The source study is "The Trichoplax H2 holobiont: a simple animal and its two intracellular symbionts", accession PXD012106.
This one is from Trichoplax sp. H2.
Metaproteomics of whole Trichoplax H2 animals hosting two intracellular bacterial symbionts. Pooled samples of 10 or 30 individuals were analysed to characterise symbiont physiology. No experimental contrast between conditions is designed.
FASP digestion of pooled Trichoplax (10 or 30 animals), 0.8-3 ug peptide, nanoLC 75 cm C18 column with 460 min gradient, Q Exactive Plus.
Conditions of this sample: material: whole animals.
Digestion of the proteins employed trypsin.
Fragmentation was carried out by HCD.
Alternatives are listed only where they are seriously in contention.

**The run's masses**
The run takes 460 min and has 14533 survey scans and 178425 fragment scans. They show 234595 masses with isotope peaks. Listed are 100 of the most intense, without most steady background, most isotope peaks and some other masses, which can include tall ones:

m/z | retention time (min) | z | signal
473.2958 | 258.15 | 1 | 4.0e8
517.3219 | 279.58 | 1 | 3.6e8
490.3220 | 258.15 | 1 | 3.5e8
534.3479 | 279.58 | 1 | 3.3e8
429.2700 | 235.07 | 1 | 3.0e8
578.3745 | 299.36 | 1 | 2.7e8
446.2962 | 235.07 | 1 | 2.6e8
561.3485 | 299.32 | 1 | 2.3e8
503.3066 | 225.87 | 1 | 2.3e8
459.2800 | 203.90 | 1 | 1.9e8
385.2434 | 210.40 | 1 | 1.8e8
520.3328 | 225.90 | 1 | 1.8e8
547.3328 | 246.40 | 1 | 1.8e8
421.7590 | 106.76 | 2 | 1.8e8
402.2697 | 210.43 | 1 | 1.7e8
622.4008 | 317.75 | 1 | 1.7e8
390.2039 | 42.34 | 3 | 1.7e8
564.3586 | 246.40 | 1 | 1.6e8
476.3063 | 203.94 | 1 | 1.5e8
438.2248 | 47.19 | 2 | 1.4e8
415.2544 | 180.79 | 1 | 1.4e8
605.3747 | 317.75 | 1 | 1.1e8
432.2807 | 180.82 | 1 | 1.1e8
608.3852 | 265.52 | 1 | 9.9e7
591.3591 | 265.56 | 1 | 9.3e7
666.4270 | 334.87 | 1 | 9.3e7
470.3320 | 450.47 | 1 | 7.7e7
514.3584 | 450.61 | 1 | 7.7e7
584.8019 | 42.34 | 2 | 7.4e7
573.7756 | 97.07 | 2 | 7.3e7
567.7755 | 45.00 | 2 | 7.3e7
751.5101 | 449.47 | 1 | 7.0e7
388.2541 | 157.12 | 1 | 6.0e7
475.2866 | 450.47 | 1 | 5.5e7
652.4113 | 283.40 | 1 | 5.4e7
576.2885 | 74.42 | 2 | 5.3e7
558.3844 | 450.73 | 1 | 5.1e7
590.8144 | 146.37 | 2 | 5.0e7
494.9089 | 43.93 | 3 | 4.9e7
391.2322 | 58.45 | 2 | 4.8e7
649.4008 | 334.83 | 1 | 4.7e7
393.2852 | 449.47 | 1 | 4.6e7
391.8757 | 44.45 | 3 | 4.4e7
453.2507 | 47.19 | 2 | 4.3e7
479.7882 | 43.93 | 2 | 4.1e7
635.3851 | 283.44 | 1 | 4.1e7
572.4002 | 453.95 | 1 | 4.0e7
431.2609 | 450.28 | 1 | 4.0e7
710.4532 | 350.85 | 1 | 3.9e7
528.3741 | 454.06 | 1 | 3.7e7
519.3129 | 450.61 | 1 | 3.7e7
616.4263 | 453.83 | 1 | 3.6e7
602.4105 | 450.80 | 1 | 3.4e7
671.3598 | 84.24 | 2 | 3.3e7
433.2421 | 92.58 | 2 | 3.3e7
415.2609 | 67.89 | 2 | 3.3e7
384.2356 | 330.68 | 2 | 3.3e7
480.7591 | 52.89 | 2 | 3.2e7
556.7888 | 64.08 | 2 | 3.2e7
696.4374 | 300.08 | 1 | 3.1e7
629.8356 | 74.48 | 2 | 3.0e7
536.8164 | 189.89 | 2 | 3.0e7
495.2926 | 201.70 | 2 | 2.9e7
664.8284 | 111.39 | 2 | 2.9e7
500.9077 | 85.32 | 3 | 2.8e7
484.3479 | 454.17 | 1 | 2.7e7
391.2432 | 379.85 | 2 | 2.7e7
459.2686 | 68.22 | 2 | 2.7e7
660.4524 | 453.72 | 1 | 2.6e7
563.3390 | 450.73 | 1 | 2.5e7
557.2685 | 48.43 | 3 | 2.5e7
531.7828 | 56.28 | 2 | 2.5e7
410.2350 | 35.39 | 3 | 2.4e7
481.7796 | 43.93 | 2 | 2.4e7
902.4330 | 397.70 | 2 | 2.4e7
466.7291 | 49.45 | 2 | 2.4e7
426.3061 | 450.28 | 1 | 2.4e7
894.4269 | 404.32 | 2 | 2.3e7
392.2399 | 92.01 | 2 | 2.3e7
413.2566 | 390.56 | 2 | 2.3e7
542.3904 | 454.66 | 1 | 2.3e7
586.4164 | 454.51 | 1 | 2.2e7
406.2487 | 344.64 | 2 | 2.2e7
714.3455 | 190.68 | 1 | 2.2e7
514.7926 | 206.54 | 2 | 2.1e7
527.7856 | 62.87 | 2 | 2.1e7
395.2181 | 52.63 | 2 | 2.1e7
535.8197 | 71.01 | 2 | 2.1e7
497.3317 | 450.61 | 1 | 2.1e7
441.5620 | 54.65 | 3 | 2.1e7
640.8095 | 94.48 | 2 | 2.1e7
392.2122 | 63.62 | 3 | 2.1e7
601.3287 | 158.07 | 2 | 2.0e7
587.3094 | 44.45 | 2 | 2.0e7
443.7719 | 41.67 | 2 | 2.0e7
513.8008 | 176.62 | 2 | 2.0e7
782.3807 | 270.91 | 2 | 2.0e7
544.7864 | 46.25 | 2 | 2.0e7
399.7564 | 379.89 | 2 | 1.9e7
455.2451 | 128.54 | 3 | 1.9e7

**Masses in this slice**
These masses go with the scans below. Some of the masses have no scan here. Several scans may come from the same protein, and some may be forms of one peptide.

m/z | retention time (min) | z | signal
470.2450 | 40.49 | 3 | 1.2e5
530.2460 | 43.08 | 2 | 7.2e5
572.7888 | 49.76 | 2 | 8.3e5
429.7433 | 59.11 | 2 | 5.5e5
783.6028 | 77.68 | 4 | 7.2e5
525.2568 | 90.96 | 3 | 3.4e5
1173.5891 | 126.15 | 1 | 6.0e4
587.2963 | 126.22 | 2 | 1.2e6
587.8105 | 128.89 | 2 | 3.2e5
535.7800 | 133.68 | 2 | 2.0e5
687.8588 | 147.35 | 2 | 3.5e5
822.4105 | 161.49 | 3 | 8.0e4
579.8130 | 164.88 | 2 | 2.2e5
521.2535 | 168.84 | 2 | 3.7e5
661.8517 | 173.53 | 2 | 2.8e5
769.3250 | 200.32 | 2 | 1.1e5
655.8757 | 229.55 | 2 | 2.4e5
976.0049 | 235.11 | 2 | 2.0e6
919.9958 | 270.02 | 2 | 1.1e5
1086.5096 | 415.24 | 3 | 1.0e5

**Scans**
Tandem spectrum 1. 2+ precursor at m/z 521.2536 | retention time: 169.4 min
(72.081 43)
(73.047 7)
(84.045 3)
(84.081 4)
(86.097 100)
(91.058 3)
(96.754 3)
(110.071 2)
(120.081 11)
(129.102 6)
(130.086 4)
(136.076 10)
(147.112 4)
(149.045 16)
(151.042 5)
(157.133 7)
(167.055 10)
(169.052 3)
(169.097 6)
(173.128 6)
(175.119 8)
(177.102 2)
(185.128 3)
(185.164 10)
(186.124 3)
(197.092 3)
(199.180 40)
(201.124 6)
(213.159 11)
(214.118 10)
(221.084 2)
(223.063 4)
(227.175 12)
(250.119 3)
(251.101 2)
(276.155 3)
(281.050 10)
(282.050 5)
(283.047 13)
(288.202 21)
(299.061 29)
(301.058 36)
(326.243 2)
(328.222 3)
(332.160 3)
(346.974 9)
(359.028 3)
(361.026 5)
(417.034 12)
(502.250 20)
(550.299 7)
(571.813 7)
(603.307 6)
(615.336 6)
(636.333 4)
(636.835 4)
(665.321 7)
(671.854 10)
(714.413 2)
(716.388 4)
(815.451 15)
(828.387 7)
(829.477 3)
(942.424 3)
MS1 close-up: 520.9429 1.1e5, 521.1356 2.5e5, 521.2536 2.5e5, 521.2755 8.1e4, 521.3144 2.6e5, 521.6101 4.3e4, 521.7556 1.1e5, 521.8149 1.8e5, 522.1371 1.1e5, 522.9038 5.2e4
Ions assigned:
175.12 → y1
288.20 → y2
550.30 → y4
665.32 → y5
828.39 → y6
942.42 → y7
214.12 → b2
197.09 → b2-17
186.12 → a2
72.08 → immonium V
86.10 → immonium L/I
120.08 → immonium F
136.08 → immonium Y
Peptide: VNYDFDLR (0.99)
Source protein: Uncharacterized protein (TRIADDRAFT_55084, B3RQR2, Trichoplax adhaerens)
Another precursor seems to contribute: LITVLPEEK (2+), giving y1 147.11, b2 227.18, y2 276.16, b3 328.22, y4 502.25, y5 615.34, y7 815.45

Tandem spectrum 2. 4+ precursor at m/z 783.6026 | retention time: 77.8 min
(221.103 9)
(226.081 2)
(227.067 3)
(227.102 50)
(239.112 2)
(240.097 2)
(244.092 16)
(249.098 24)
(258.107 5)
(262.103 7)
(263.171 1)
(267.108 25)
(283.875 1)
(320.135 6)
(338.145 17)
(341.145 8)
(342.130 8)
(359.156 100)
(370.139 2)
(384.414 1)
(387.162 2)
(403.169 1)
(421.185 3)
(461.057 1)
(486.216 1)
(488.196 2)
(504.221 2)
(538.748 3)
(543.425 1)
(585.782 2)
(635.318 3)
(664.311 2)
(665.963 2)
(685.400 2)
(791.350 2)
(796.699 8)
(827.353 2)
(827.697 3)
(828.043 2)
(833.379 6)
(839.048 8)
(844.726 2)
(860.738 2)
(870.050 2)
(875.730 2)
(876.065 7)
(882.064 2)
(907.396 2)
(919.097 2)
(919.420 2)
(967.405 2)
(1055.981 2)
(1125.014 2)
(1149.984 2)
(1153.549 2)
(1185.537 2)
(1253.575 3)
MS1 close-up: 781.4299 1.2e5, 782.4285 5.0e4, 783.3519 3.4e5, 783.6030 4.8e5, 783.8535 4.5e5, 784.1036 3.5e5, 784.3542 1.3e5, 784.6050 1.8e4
Ions assigned: none
Peptide: unknown

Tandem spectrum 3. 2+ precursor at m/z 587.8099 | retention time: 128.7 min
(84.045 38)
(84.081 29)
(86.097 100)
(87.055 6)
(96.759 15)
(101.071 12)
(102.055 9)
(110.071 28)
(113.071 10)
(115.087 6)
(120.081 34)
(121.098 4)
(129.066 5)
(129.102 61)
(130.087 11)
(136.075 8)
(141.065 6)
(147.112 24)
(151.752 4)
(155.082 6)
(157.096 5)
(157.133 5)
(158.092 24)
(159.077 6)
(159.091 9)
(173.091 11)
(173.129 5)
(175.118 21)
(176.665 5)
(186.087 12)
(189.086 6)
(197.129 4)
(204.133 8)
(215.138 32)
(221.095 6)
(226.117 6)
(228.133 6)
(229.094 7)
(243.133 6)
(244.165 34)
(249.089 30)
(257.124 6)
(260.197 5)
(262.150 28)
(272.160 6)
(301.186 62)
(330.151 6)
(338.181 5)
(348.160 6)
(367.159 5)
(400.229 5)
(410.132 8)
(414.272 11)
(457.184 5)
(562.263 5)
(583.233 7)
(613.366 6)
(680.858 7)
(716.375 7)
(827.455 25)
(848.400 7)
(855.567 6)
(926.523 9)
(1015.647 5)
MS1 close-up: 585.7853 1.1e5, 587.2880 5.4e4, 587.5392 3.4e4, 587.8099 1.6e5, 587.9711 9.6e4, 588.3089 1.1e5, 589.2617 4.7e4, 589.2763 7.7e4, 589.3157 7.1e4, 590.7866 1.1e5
Ions assigned:
147.11 → y1
204.13 → y2
301.19 → y3
414.27 → y4
613.37 → y6
827.46 → y8
926.52 → y9
249.09 → b2
348.16 → b3
562.26 → b5
129.10 → y1-18
130.09 → y1-17
330.15 → b3-18
221.10 → a2
84.05 → immonium Q-17
84.08 → immonium K-17
86.10 → immonium L/I
101.07 → immonium Q
Peptide: M[Oxidation]TVDVAQLPGK (0.99)
Source protein: Uncharacterized protein (TRIADDRAFT_55084, B3RQR2, Trichoplax adhaerens)

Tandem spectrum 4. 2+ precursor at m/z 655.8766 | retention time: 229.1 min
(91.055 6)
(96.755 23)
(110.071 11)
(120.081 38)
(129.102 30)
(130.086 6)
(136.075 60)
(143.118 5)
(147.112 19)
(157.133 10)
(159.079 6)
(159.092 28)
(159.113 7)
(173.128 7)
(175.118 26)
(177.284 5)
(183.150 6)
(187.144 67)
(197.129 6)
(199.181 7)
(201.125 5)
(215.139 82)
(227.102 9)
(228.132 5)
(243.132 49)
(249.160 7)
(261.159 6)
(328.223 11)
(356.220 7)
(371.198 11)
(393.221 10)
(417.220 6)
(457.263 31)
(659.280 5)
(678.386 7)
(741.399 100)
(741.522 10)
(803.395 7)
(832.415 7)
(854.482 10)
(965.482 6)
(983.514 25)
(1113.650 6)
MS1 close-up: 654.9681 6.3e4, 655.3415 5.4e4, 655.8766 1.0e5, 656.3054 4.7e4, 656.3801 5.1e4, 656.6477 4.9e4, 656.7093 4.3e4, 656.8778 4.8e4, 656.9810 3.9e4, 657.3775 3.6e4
Ions assigned:
175.12 → y1
417.22 → y3
741.40 → y6
371.20 → y6(2+)
854.48 → y7
983.51 → y8
215.14 → b2
328.22 → b3
457.26 → b4
197.13 → b2-18
187.14 → a2
228.13 → internal NI
243.13 → internal LE
356.22 → internal LLE
Peptide: TLLEIPNINQR (0.99)
Source protein: Uncharacterized protein (TRIADDRAFT_55084, B3RQR2, Trichoplax adhaerens)

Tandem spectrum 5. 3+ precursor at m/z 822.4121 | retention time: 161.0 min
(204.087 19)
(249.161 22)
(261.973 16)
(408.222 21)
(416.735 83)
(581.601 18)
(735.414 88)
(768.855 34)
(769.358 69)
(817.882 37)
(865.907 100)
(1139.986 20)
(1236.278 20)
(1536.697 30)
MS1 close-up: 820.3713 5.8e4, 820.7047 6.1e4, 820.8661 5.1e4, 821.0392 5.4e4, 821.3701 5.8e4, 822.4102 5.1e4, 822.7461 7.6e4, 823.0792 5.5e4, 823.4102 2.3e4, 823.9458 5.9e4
Ions assigned:
1536.70 → y13
768.86 → y13(2+)
865.91 → y15(2+)
735.41 → b7
416.74 → b8(2+)
408.22 → b8-17(2+)
Peptide: GKQNPPIPPPPETTNEEYDTIK (0.60)
Source protein: a variant or close relative of Uncharacterized protein (TRIADDRAFT_55084, B3RQR2, Trichoplax adhaerens), if the peptide is right

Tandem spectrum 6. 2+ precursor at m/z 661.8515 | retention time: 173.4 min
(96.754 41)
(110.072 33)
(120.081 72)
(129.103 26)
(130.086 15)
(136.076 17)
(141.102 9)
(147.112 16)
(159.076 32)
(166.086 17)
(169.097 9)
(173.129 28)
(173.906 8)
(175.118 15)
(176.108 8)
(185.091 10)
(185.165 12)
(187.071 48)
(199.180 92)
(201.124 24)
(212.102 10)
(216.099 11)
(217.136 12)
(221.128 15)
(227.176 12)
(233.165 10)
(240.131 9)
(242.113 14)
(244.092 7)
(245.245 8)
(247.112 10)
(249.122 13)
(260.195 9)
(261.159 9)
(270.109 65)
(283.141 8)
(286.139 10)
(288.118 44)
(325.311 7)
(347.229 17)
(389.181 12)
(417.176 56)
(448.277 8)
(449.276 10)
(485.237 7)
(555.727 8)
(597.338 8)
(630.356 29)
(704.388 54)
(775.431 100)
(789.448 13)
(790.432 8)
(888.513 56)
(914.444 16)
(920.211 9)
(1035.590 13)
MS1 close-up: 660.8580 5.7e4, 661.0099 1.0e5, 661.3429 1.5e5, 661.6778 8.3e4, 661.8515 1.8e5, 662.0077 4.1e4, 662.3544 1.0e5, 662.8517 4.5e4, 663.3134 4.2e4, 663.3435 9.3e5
Ions assigned:
147.11 → y1
260.20 → y2
347.23 → y3
448.28 → y4
704.39 → y7
775.43 → y8
888.51 → y9
1035.59 → y10
187.07 → b2
288.12 → b3
129.10 → y1-18
130.09 → y1-17
270.11 → b3-18
417.18 → b4-18
159.08 → a2
173.13 → internal SI-28
201.12 → internal SI
221.13 → internal TF-28
233.17 → internal FI-28
249.12 → internal TF
261.16 → internal FI
120.08 → immonium F
Peptide: DATFIAGQATSIK (0.99)
Source protein: Uncharacterized protein (TRIADDRAFT_55084, B3RQR2, Trichoplax adhaerens)

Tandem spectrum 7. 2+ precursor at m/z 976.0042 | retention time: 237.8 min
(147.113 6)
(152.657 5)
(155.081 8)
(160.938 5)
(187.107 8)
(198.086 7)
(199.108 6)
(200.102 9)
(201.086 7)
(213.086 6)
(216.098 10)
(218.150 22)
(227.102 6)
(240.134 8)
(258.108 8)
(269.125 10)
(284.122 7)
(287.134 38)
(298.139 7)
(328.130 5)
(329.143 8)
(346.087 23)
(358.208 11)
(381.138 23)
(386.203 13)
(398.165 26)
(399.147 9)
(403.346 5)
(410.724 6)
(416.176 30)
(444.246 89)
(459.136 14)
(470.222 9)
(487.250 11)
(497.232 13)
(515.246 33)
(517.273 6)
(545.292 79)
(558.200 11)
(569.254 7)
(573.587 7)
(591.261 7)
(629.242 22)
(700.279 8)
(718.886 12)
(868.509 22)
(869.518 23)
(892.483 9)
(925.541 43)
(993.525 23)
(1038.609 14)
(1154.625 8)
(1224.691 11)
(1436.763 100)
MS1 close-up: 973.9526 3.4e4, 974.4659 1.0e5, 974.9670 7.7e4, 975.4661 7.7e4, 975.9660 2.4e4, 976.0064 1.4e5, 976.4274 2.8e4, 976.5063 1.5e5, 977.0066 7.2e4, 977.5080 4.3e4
Ions assigned: none
Peptide: unknown

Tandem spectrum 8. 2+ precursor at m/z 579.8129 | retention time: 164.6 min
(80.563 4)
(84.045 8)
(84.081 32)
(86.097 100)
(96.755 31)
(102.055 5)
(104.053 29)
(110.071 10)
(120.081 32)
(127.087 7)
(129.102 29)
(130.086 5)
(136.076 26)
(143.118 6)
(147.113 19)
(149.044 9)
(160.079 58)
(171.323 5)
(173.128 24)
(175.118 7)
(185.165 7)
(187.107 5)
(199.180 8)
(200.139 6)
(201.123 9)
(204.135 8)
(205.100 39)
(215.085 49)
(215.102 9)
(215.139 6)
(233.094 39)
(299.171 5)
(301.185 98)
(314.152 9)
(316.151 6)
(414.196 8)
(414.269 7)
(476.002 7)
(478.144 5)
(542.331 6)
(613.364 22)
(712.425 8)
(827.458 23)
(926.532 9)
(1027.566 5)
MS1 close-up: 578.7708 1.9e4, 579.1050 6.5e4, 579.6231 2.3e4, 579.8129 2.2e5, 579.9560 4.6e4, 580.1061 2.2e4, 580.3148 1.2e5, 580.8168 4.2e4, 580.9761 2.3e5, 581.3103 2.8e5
Against scan 3, the neutral mass is about 15.99 Da lighter. Recurring here: scan 3's y1, y2, y3, y4, y6, y8 and y9. Moved by the same mass: that scan's b2 to 233.09.
Ions assigned:
147.11 → y1
204.14 → y2
301.19 → y3
414.27 → y4
542.33 → y5
613.36 → y6
712.43 → y7
827.46 → y8
926.53 → y9
1027.57 → y10
233.09 → b2
129.10 → y1-18
130.09 → y1-17
187.11 → y2-17
215.09 → b2-18
314.15 → b3-18
205.10 → a2
173.13 → internal TV-28
201.12 → internal TV
215.10 → internal VD
299.17 → internal VAQ
316.15 → internal TVD
414.20 → internal DVAQ
84.05 → immonium Q-17
84.08 → immonium K-17
86.10 → immonium L/I
104.05 → immonium M
Peptide: MTVDVAQLPGK (0.99)
Source protein: Uncharacterized protein (TRIADDRAFT_55084, B3RQR2, Trichoplax adhaerens)

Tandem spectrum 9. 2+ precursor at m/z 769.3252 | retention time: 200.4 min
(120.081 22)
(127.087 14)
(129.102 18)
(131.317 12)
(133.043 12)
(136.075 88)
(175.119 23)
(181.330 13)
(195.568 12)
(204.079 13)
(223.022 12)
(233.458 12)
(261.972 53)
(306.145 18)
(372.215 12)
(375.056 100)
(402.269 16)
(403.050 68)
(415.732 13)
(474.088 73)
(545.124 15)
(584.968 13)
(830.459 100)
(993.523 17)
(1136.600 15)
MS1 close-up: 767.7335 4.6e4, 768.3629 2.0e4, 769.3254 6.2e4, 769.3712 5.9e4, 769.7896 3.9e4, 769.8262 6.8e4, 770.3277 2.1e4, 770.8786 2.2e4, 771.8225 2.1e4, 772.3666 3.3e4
Ions assigned: none
Peptide: unidentified

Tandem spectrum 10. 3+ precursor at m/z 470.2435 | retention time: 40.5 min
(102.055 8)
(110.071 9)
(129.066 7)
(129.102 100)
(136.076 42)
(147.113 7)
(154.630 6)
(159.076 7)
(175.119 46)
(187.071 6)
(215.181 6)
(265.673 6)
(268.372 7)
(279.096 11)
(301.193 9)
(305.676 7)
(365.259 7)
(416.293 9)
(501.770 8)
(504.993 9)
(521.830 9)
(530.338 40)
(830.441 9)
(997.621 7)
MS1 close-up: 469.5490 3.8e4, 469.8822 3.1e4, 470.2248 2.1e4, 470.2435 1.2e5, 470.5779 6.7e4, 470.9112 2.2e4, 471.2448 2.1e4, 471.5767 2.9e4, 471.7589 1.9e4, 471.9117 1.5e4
Ions assigned:
175.12 → y1
416.29 → y3
530.34 → y4
265.67 → y4(2+)
301.19 → y5(2+)
830.44 → y7
501.77 → y9(2+)
159.08 → internal DA-28
187.07 → internal DA
279.10 → internal YD
136.08 → immonium Y
Peptide: KYDATNDANLKR (0.99)
Source protein: ERAP1-like C-terminal domain-containing protein (TRIADDRAFT_63532, B3RHX9, Trichoplax adhaerens)

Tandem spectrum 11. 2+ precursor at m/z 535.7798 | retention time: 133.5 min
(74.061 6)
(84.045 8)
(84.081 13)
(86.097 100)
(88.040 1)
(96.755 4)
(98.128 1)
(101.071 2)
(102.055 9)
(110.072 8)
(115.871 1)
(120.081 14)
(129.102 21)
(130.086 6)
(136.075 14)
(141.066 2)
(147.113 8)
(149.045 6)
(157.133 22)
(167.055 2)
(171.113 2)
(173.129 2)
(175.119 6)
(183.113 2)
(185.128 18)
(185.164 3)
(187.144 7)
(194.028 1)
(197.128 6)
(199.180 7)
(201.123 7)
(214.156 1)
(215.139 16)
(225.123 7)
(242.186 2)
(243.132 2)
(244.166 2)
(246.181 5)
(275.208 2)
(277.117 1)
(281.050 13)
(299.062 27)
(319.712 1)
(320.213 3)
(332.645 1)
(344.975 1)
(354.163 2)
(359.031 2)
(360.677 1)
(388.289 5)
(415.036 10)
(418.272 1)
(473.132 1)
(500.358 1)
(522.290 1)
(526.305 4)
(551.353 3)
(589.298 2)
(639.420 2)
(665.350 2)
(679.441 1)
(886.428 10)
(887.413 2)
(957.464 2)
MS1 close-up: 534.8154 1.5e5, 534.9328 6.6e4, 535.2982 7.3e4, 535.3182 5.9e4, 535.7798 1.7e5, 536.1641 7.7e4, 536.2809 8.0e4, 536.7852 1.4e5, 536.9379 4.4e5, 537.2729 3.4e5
Ions assigned:
147.11 → y1
246.18 → y2
522.29 → y4
886.43 → y8
957.46 → y9
185.13 → b2
129.10 → y1-18
130.09 → y1-17
157.13 → a2
244.17 → a3
277.12 → internal FE
84.05 → immonium E-18
84.08 → immonium K-17
86.10 → immonium L/I
102.06 → immonium E
120.08 → immonium F
136.08 → immonium Y
Peptide: IASGGYFEVK (0.98)
Source protein: Uncharacterized protein (TRIADDRAFT_55084, B3RQR2, Trichoplax adhaerens)

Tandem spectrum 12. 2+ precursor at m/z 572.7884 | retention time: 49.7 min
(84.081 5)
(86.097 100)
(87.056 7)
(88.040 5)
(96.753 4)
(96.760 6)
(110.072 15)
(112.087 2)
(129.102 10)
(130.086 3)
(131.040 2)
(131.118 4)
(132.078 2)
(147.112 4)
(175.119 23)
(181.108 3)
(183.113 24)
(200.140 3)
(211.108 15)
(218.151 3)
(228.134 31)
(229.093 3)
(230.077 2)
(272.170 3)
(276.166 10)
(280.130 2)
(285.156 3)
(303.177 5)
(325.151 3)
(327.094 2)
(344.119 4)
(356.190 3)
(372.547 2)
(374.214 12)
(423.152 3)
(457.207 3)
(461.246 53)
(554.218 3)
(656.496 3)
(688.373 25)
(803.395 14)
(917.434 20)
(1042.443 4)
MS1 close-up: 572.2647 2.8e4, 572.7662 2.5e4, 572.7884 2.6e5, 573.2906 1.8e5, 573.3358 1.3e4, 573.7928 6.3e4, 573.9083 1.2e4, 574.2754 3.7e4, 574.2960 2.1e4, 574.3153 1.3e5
Ions assigned:
175.12 → y1
303.18 → y2
374.21 → y3
461.25 → y4
688.37 → y6
803.40 → y7
228.13 → b2
457.21 → b4
211.11 → b2-17
325.15 → b3-17
554.22 → b5-17
200.14 → a2
229.09 → internal NN
230.08 → internal ND
344.12 → internal NND
86.10 → immonium L/I
87.06 → immonium N
88.04 → immonium D
112.09 → immonium R-17
Peptide: LNNDNLSAQR (0.99)
Source protein: Uncharacterized protein (TRIADDRAFT_55084, B3RQR2, Trichoplax adhaerens)

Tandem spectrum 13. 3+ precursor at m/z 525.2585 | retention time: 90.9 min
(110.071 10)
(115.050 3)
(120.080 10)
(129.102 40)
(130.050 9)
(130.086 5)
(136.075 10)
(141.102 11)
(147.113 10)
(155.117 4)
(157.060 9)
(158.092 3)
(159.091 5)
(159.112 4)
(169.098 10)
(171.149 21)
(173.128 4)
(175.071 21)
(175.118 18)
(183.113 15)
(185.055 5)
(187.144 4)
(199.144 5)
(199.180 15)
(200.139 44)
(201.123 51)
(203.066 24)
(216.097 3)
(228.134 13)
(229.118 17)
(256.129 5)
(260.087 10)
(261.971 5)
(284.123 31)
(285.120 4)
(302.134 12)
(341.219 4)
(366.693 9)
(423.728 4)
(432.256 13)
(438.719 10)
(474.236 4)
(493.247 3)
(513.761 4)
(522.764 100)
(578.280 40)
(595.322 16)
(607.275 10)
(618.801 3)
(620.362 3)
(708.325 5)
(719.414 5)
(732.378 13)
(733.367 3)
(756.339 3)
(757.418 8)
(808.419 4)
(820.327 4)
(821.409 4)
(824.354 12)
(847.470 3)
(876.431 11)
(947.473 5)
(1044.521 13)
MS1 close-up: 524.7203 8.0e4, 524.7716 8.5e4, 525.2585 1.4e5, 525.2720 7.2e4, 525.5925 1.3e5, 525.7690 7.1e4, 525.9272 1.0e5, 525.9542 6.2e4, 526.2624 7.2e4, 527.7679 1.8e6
Ions assigned:
175.12 → y1
432.26 → y4
595.32 → y5
732.38 → y6
366.69 → y6(2+)
876.43 → y8
438.72 → y8(2+)
947.47 → y9
474.24 → y9(2+)
1044.52 → y10
522.76 → y10(2+)
203.07 → b2
302.13 → b3
158.09 → y1-17
513.76 → y10-18(2+)
578.28 → y11-18(2+)
185.06 → b2-18
284.12 → b3-18
175.07 → a2
141.10 → internal PA-28
169.10 → internal PA
171.15 → internal VV-28
173.13 → internal TV-28
183.11 → internal TV-18
199.14 → internal VV
201.12 → internal TV
216.10 → internal AGS
229.12 → internal VE
110.07 → immonium H
136.08 → immonium Y
Peptide: DSVVEPAGSHYGTVR (0.99)
Source protein: Uncharacterized protein (TRIADDRAFT_55084, B3RQR2, Trichoplax adhaerens)

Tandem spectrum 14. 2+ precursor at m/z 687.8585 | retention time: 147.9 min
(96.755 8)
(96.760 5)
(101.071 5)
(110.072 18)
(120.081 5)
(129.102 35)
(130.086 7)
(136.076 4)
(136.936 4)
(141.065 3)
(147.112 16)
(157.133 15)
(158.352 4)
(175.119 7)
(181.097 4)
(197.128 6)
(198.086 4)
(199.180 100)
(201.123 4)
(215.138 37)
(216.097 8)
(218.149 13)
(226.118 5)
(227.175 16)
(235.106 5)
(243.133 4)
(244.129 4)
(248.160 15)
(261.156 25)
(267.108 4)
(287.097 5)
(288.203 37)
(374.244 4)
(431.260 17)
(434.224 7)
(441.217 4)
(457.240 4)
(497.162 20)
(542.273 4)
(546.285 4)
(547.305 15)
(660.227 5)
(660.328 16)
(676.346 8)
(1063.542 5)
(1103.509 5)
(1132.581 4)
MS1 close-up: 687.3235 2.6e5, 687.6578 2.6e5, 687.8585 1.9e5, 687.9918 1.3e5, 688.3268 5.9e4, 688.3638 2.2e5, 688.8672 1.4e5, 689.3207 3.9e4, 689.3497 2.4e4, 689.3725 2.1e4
Ions assigned:
147.11 → y1
218.15 → y2
434.22 → y4
547.31 → y5
676.35 → y6
1132.58 → y10
243.13 → b2
129.10 → y1-18
130.09 → y1-17
201.12 → y2-17
215.14 → a2
457.24 → internal LTNQ
101.07 → immonium Q
Peptide: ELTNQLELSEAK (0.99)
Source protein: Luciferin 4-monooxygenase (TRIADDRAFT_1761, B3RXG5, Trichoplax adhaerens)

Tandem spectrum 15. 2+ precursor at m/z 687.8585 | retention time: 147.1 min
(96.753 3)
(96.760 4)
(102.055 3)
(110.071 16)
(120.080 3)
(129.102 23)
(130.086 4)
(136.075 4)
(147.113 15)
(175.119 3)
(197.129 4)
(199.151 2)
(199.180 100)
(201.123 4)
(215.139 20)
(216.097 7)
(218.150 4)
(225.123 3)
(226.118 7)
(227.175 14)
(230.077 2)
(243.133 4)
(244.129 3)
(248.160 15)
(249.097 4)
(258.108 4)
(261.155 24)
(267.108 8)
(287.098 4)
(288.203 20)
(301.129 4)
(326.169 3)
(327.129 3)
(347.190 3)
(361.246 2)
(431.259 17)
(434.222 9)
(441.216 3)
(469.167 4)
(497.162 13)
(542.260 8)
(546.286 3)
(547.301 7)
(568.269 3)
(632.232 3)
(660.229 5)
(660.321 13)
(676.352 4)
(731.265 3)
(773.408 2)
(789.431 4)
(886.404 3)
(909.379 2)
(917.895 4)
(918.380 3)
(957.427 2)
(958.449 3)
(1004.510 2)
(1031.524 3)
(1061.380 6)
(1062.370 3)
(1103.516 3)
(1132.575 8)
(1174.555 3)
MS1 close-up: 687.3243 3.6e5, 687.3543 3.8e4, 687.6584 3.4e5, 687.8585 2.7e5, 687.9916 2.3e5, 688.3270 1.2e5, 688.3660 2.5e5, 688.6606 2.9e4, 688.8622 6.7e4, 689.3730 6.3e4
The same precursor as scan 14. Shared peaks include scan 14's b2, y1, y2, y4, y5, y6 and y10.
Ions assigned:
147.11 → y1
218.15 → y2
347.19 → y3
434.22 → y4
547.30 → y5
676.35 → y6
789.43 → y7
1031.52 → y9
1132.58 → y10
243.13 → b2
129.10 → y1-18
130.09 → y1-17
201.12 → y2-17
225.12 → b2-18
326.17 → b3-18
568.27 → b5-18
102.06 → a1
215.14 → a2
Peptide: ELTNQLELSEAK (0.99)
Source protein: Luciferin 4-monooxygenase (TRIADDRAFT_1761, B3RXG5, Trichoplax adhaerens)

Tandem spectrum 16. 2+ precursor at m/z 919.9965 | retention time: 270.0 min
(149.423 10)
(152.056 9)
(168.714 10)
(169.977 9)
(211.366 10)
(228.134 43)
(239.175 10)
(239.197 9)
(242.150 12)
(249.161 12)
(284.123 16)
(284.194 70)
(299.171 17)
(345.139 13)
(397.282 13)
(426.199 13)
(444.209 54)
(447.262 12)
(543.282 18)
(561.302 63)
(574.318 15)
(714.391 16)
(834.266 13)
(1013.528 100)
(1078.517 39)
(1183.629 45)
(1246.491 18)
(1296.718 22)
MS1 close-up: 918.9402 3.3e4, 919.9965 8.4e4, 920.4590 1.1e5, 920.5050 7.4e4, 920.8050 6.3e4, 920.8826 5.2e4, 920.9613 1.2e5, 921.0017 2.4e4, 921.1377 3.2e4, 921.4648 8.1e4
Ions assigned:
574.32 → y6
1013.53 → y10
1183.63 → y12
1296.72 → y13
444.21 → b5
543.28 → b6
284.12 → b3-18
426.20 → b5-18
228.13 → internal NI
242.15 → internal AAV
345.14 → internal SDAA
Peptide: VSDAAVIGIPNIDGGELAK (0.90)
Source protein: Luciferin 4-monooxygenase (TRIADDRAFT_1761, B3RXG5, Trichoplax adhaerens)

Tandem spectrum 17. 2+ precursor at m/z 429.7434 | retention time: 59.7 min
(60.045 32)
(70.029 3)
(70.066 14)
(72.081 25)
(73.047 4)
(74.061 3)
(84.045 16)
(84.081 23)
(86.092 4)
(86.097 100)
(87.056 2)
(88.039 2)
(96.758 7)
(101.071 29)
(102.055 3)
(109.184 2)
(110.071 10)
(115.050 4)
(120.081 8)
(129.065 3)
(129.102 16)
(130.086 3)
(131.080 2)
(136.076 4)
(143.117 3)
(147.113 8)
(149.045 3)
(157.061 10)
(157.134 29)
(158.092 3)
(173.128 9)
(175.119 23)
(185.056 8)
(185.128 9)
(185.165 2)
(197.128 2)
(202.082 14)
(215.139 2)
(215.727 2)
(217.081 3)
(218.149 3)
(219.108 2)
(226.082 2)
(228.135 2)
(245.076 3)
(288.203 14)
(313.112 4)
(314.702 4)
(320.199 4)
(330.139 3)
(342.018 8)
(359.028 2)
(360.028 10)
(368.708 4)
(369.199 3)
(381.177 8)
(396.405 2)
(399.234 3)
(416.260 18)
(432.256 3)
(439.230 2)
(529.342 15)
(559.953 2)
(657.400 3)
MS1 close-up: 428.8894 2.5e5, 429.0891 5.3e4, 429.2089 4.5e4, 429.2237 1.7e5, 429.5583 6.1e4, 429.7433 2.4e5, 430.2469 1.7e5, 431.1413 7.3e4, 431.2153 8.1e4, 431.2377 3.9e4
Ions assigned:
175.12 → y1
288.20 → y2
416.26 → y3
529.34 → y4
657.40 → y5
202.08 → b2
330.14 → b3
158.09 → y1-17
399.23 → y3-17
185.06 → b2-17
313.11 → b3-17
60.05 → a1
84.05 → immonium Q-17
86.10 → immonium L/I
87.06 → immonium N
101.07 → immonium Q
Peptide: SNQLQIR (0.99)
Source protein: Uncharacterized protein (TRIADDRAFT_55084, B3RQR2, Trichoplax adhaerens)

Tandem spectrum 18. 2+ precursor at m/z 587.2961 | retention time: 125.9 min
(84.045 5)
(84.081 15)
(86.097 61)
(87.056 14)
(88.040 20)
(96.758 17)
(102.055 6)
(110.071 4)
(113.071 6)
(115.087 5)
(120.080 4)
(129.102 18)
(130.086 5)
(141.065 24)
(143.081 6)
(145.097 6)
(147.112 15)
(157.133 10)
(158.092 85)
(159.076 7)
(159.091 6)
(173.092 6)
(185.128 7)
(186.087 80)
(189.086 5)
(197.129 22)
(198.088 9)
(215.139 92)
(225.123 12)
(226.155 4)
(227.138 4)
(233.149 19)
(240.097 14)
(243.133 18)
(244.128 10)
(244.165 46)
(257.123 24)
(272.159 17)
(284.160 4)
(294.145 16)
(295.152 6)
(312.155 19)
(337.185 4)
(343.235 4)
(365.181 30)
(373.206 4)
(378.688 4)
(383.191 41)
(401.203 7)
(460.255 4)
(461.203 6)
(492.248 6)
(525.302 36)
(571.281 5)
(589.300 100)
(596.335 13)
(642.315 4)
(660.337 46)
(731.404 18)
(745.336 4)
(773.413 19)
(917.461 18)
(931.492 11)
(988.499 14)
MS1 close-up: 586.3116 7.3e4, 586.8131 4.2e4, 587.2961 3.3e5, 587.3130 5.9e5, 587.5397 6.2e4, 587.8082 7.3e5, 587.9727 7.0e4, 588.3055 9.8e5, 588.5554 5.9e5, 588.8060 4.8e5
Ions assigned:
147.11 → y1
244.17 → y2
343.24 → y3
731.40 → y7
917.46 → y9
988.50 → y10
186.09 → b2
257.12 → b3
129.10 → y1-18
130.09 → y1-17
226.16 → y2-18
227.14 → y2-17
240.10 → b3-17
87.06 → a1
158.09 → a2
284.16 → internal SVP
84.05 → immonium E-18
84.08 → immonium K-17
102.06 → immonium E
120.08 → immonium F
Peptide: NAAGEGPFSVPK (0.99)
Source protein: Uncharacterized protein (TRIADDRAFT_55084, B3RQR2, Trichoplax adhaerens)
Another precursor seems to contribute: EISALAPPTM[Oxidation]K (2+), giving b2 243.13, y2 294.15, b4 401.20, y4 492.25, y5 589.30, y6 660.34, y9 931.49

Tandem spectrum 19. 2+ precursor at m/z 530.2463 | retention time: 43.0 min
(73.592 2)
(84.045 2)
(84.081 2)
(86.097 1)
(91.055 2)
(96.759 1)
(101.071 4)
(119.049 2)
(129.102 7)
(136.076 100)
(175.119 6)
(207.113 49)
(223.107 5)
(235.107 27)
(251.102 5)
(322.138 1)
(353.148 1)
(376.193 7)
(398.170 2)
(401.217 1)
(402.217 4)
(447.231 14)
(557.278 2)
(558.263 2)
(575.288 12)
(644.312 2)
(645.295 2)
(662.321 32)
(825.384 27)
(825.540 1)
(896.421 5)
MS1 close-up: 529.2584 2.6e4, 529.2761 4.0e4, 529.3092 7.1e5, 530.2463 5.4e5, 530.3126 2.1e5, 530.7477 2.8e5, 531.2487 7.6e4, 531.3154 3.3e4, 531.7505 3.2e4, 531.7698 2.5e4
Ions assigned:
175.12 → y1
376.19 → y3
447.23 → y4
575.29 → y5
662.32 → y6
825.38 → y7
896.42 → y8
235.11 → b2
398.17 → b3
557.28 → y5-18
558.26 → y5-17
644.31 → y6-18
645.30 → y6-17
207.11 → a2
223.11 → internal YS-28
251.10 → internal YS
322.14 → internal AYS
84.05 → immonium Q-17
101.07 → immonium Q
136.08 → immonium Y
Peptide: YAYSQASNR (0.99)
Source protein: Uncharacterized protein (TRIADDRAFT_55084, B3RQR2, Trichoplax adhaerens)

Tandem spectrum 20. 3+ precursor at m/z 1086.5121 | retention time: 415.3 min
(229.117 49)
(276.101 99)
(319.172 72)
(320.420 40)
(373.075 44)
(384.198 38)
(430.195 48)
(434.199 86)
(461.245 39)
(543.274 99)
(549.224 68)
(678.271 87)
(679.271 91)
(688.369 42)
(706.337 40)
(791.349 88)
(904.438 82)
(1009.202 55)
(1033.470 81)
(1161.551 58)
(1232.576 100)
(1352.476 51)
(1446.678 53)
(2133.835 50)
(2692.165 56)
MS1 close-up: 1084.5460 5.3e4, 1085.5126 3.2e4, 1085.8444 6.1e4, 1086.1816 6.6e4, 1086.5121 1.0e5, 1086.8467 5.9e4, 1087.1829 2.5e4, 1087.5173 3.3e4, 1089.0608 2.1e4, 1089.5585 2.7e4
Ions assigned:
319.17 → y3
434.20 → y4
549.22 → y5
678.27 → y6
791.35 → y7
904.44 → y8
1033.47 → y9
1161.55 → y10
1232.58 → y11
1446.68 → y13
229.12 → b2
430.20 → b4
543.27 → b5
706.34 → b6
679.27 → y6 iso1
Peptide: DISNIYVMDNITDSDITLAQELLEDDGSR at M+2 (0.95)
Source protein: Luciferin 4-monooxygenase (TRIADDRAFT_1761, B3RXG5, Trichoplax adhaerens)

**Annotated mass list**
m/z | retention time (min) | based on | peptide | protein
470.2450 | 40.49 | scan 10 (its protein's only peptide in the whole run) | KYDATNDANLKR | ERAP1-like C-terminal domain-containing protein (B3RHX9) (rests on one peptide)
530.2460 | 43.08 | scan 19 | YAYSQASNR | Uncharacterized protein (B3RQR2)
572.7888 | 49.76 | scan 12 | LNNDNLSAQR | Uncharacterized protein (B3RQR2)
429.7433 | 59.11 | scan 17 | SNQLQIR | Uncharacterized protein (B3RQR2)
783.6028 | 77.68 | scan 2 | unknown | -
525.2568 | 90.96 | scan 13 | DSVVEPAGSHYGTVR | Uncharacterized protein (B3RQR2)
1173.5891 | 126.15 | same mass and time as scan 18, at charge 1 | NAAGEGPFSVPK | Uncharacterized protein (B3RQR2)
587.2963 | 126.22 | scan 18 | NAAGEGPFSVPK | Uncharacterized protein (B3RQR2)
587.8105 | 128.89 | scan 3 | M[Oxidation]TVDVAQLPGK | Uncharacterized protein (B3RQR2)
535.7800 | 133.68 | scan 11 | IASGGYFEVK | Uncharacterized protein (B3RQR2)
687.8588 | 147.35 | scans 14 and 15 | ELTNQLELSEAK | Luciferin 4-monooxygenase (B3RXG5)
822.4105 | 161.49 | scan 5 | GKQNPPIPPPPETTNEEYDTIK (uncertain) | a variant or close relative of Uncharacterized protein (B3RQR2), if the peptide is right
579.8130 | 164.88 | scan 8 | MTVDVAQLPGK | Uncharacterized protein (B3RQR2)
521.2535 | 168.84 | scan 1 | VNYDFDLR | Uncharacterized protein (B3RQR2)
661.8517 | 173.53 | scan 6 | DATFIAGQATSIK | Uncharacterized protein (B3RQR2)
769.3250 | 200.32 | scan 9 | unknown | -
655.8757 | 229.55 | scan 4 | TLLEIPNINQR | Uncharacterized protein (B3RQR2)
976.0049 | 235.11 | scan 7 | unknown | -
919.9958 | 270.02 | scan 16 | VSDAAVIGIPNIDGGELAK | Luciferin 4-monooxygenase (B3RXG5)
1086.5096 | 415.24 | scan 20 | DISNIYVMDNITDSDITLAQELLEDDGSR at M+2 | Luciferin 4-monooxygenase (B3RXG5)

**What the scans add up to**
- Scans 1, 3, 4, 6, 8, 11, 12, 13, 17, 18 and 19: 10 peptides of Uncharacterized protein (TRIADDRAFT_55084, B3RQR2, Trichoplax adhaerens). These scans cover residues 63-72, 141-153, 297-305, 421-430, 609-619, 684-694, 722-728, 805-812, 912-923 and 1103-1117 of its 1144 residues. Scan 5 may belong here too.
- Scans 14, 15, 16 and 20: 3 peptides of Luciferin 4-monooxygenase (TRIADDRAFT_1761, B3RXG5, Trichoplax adhaerens). These scans cover residues 95-106, 126-154 and 437-455 of its 508 residues.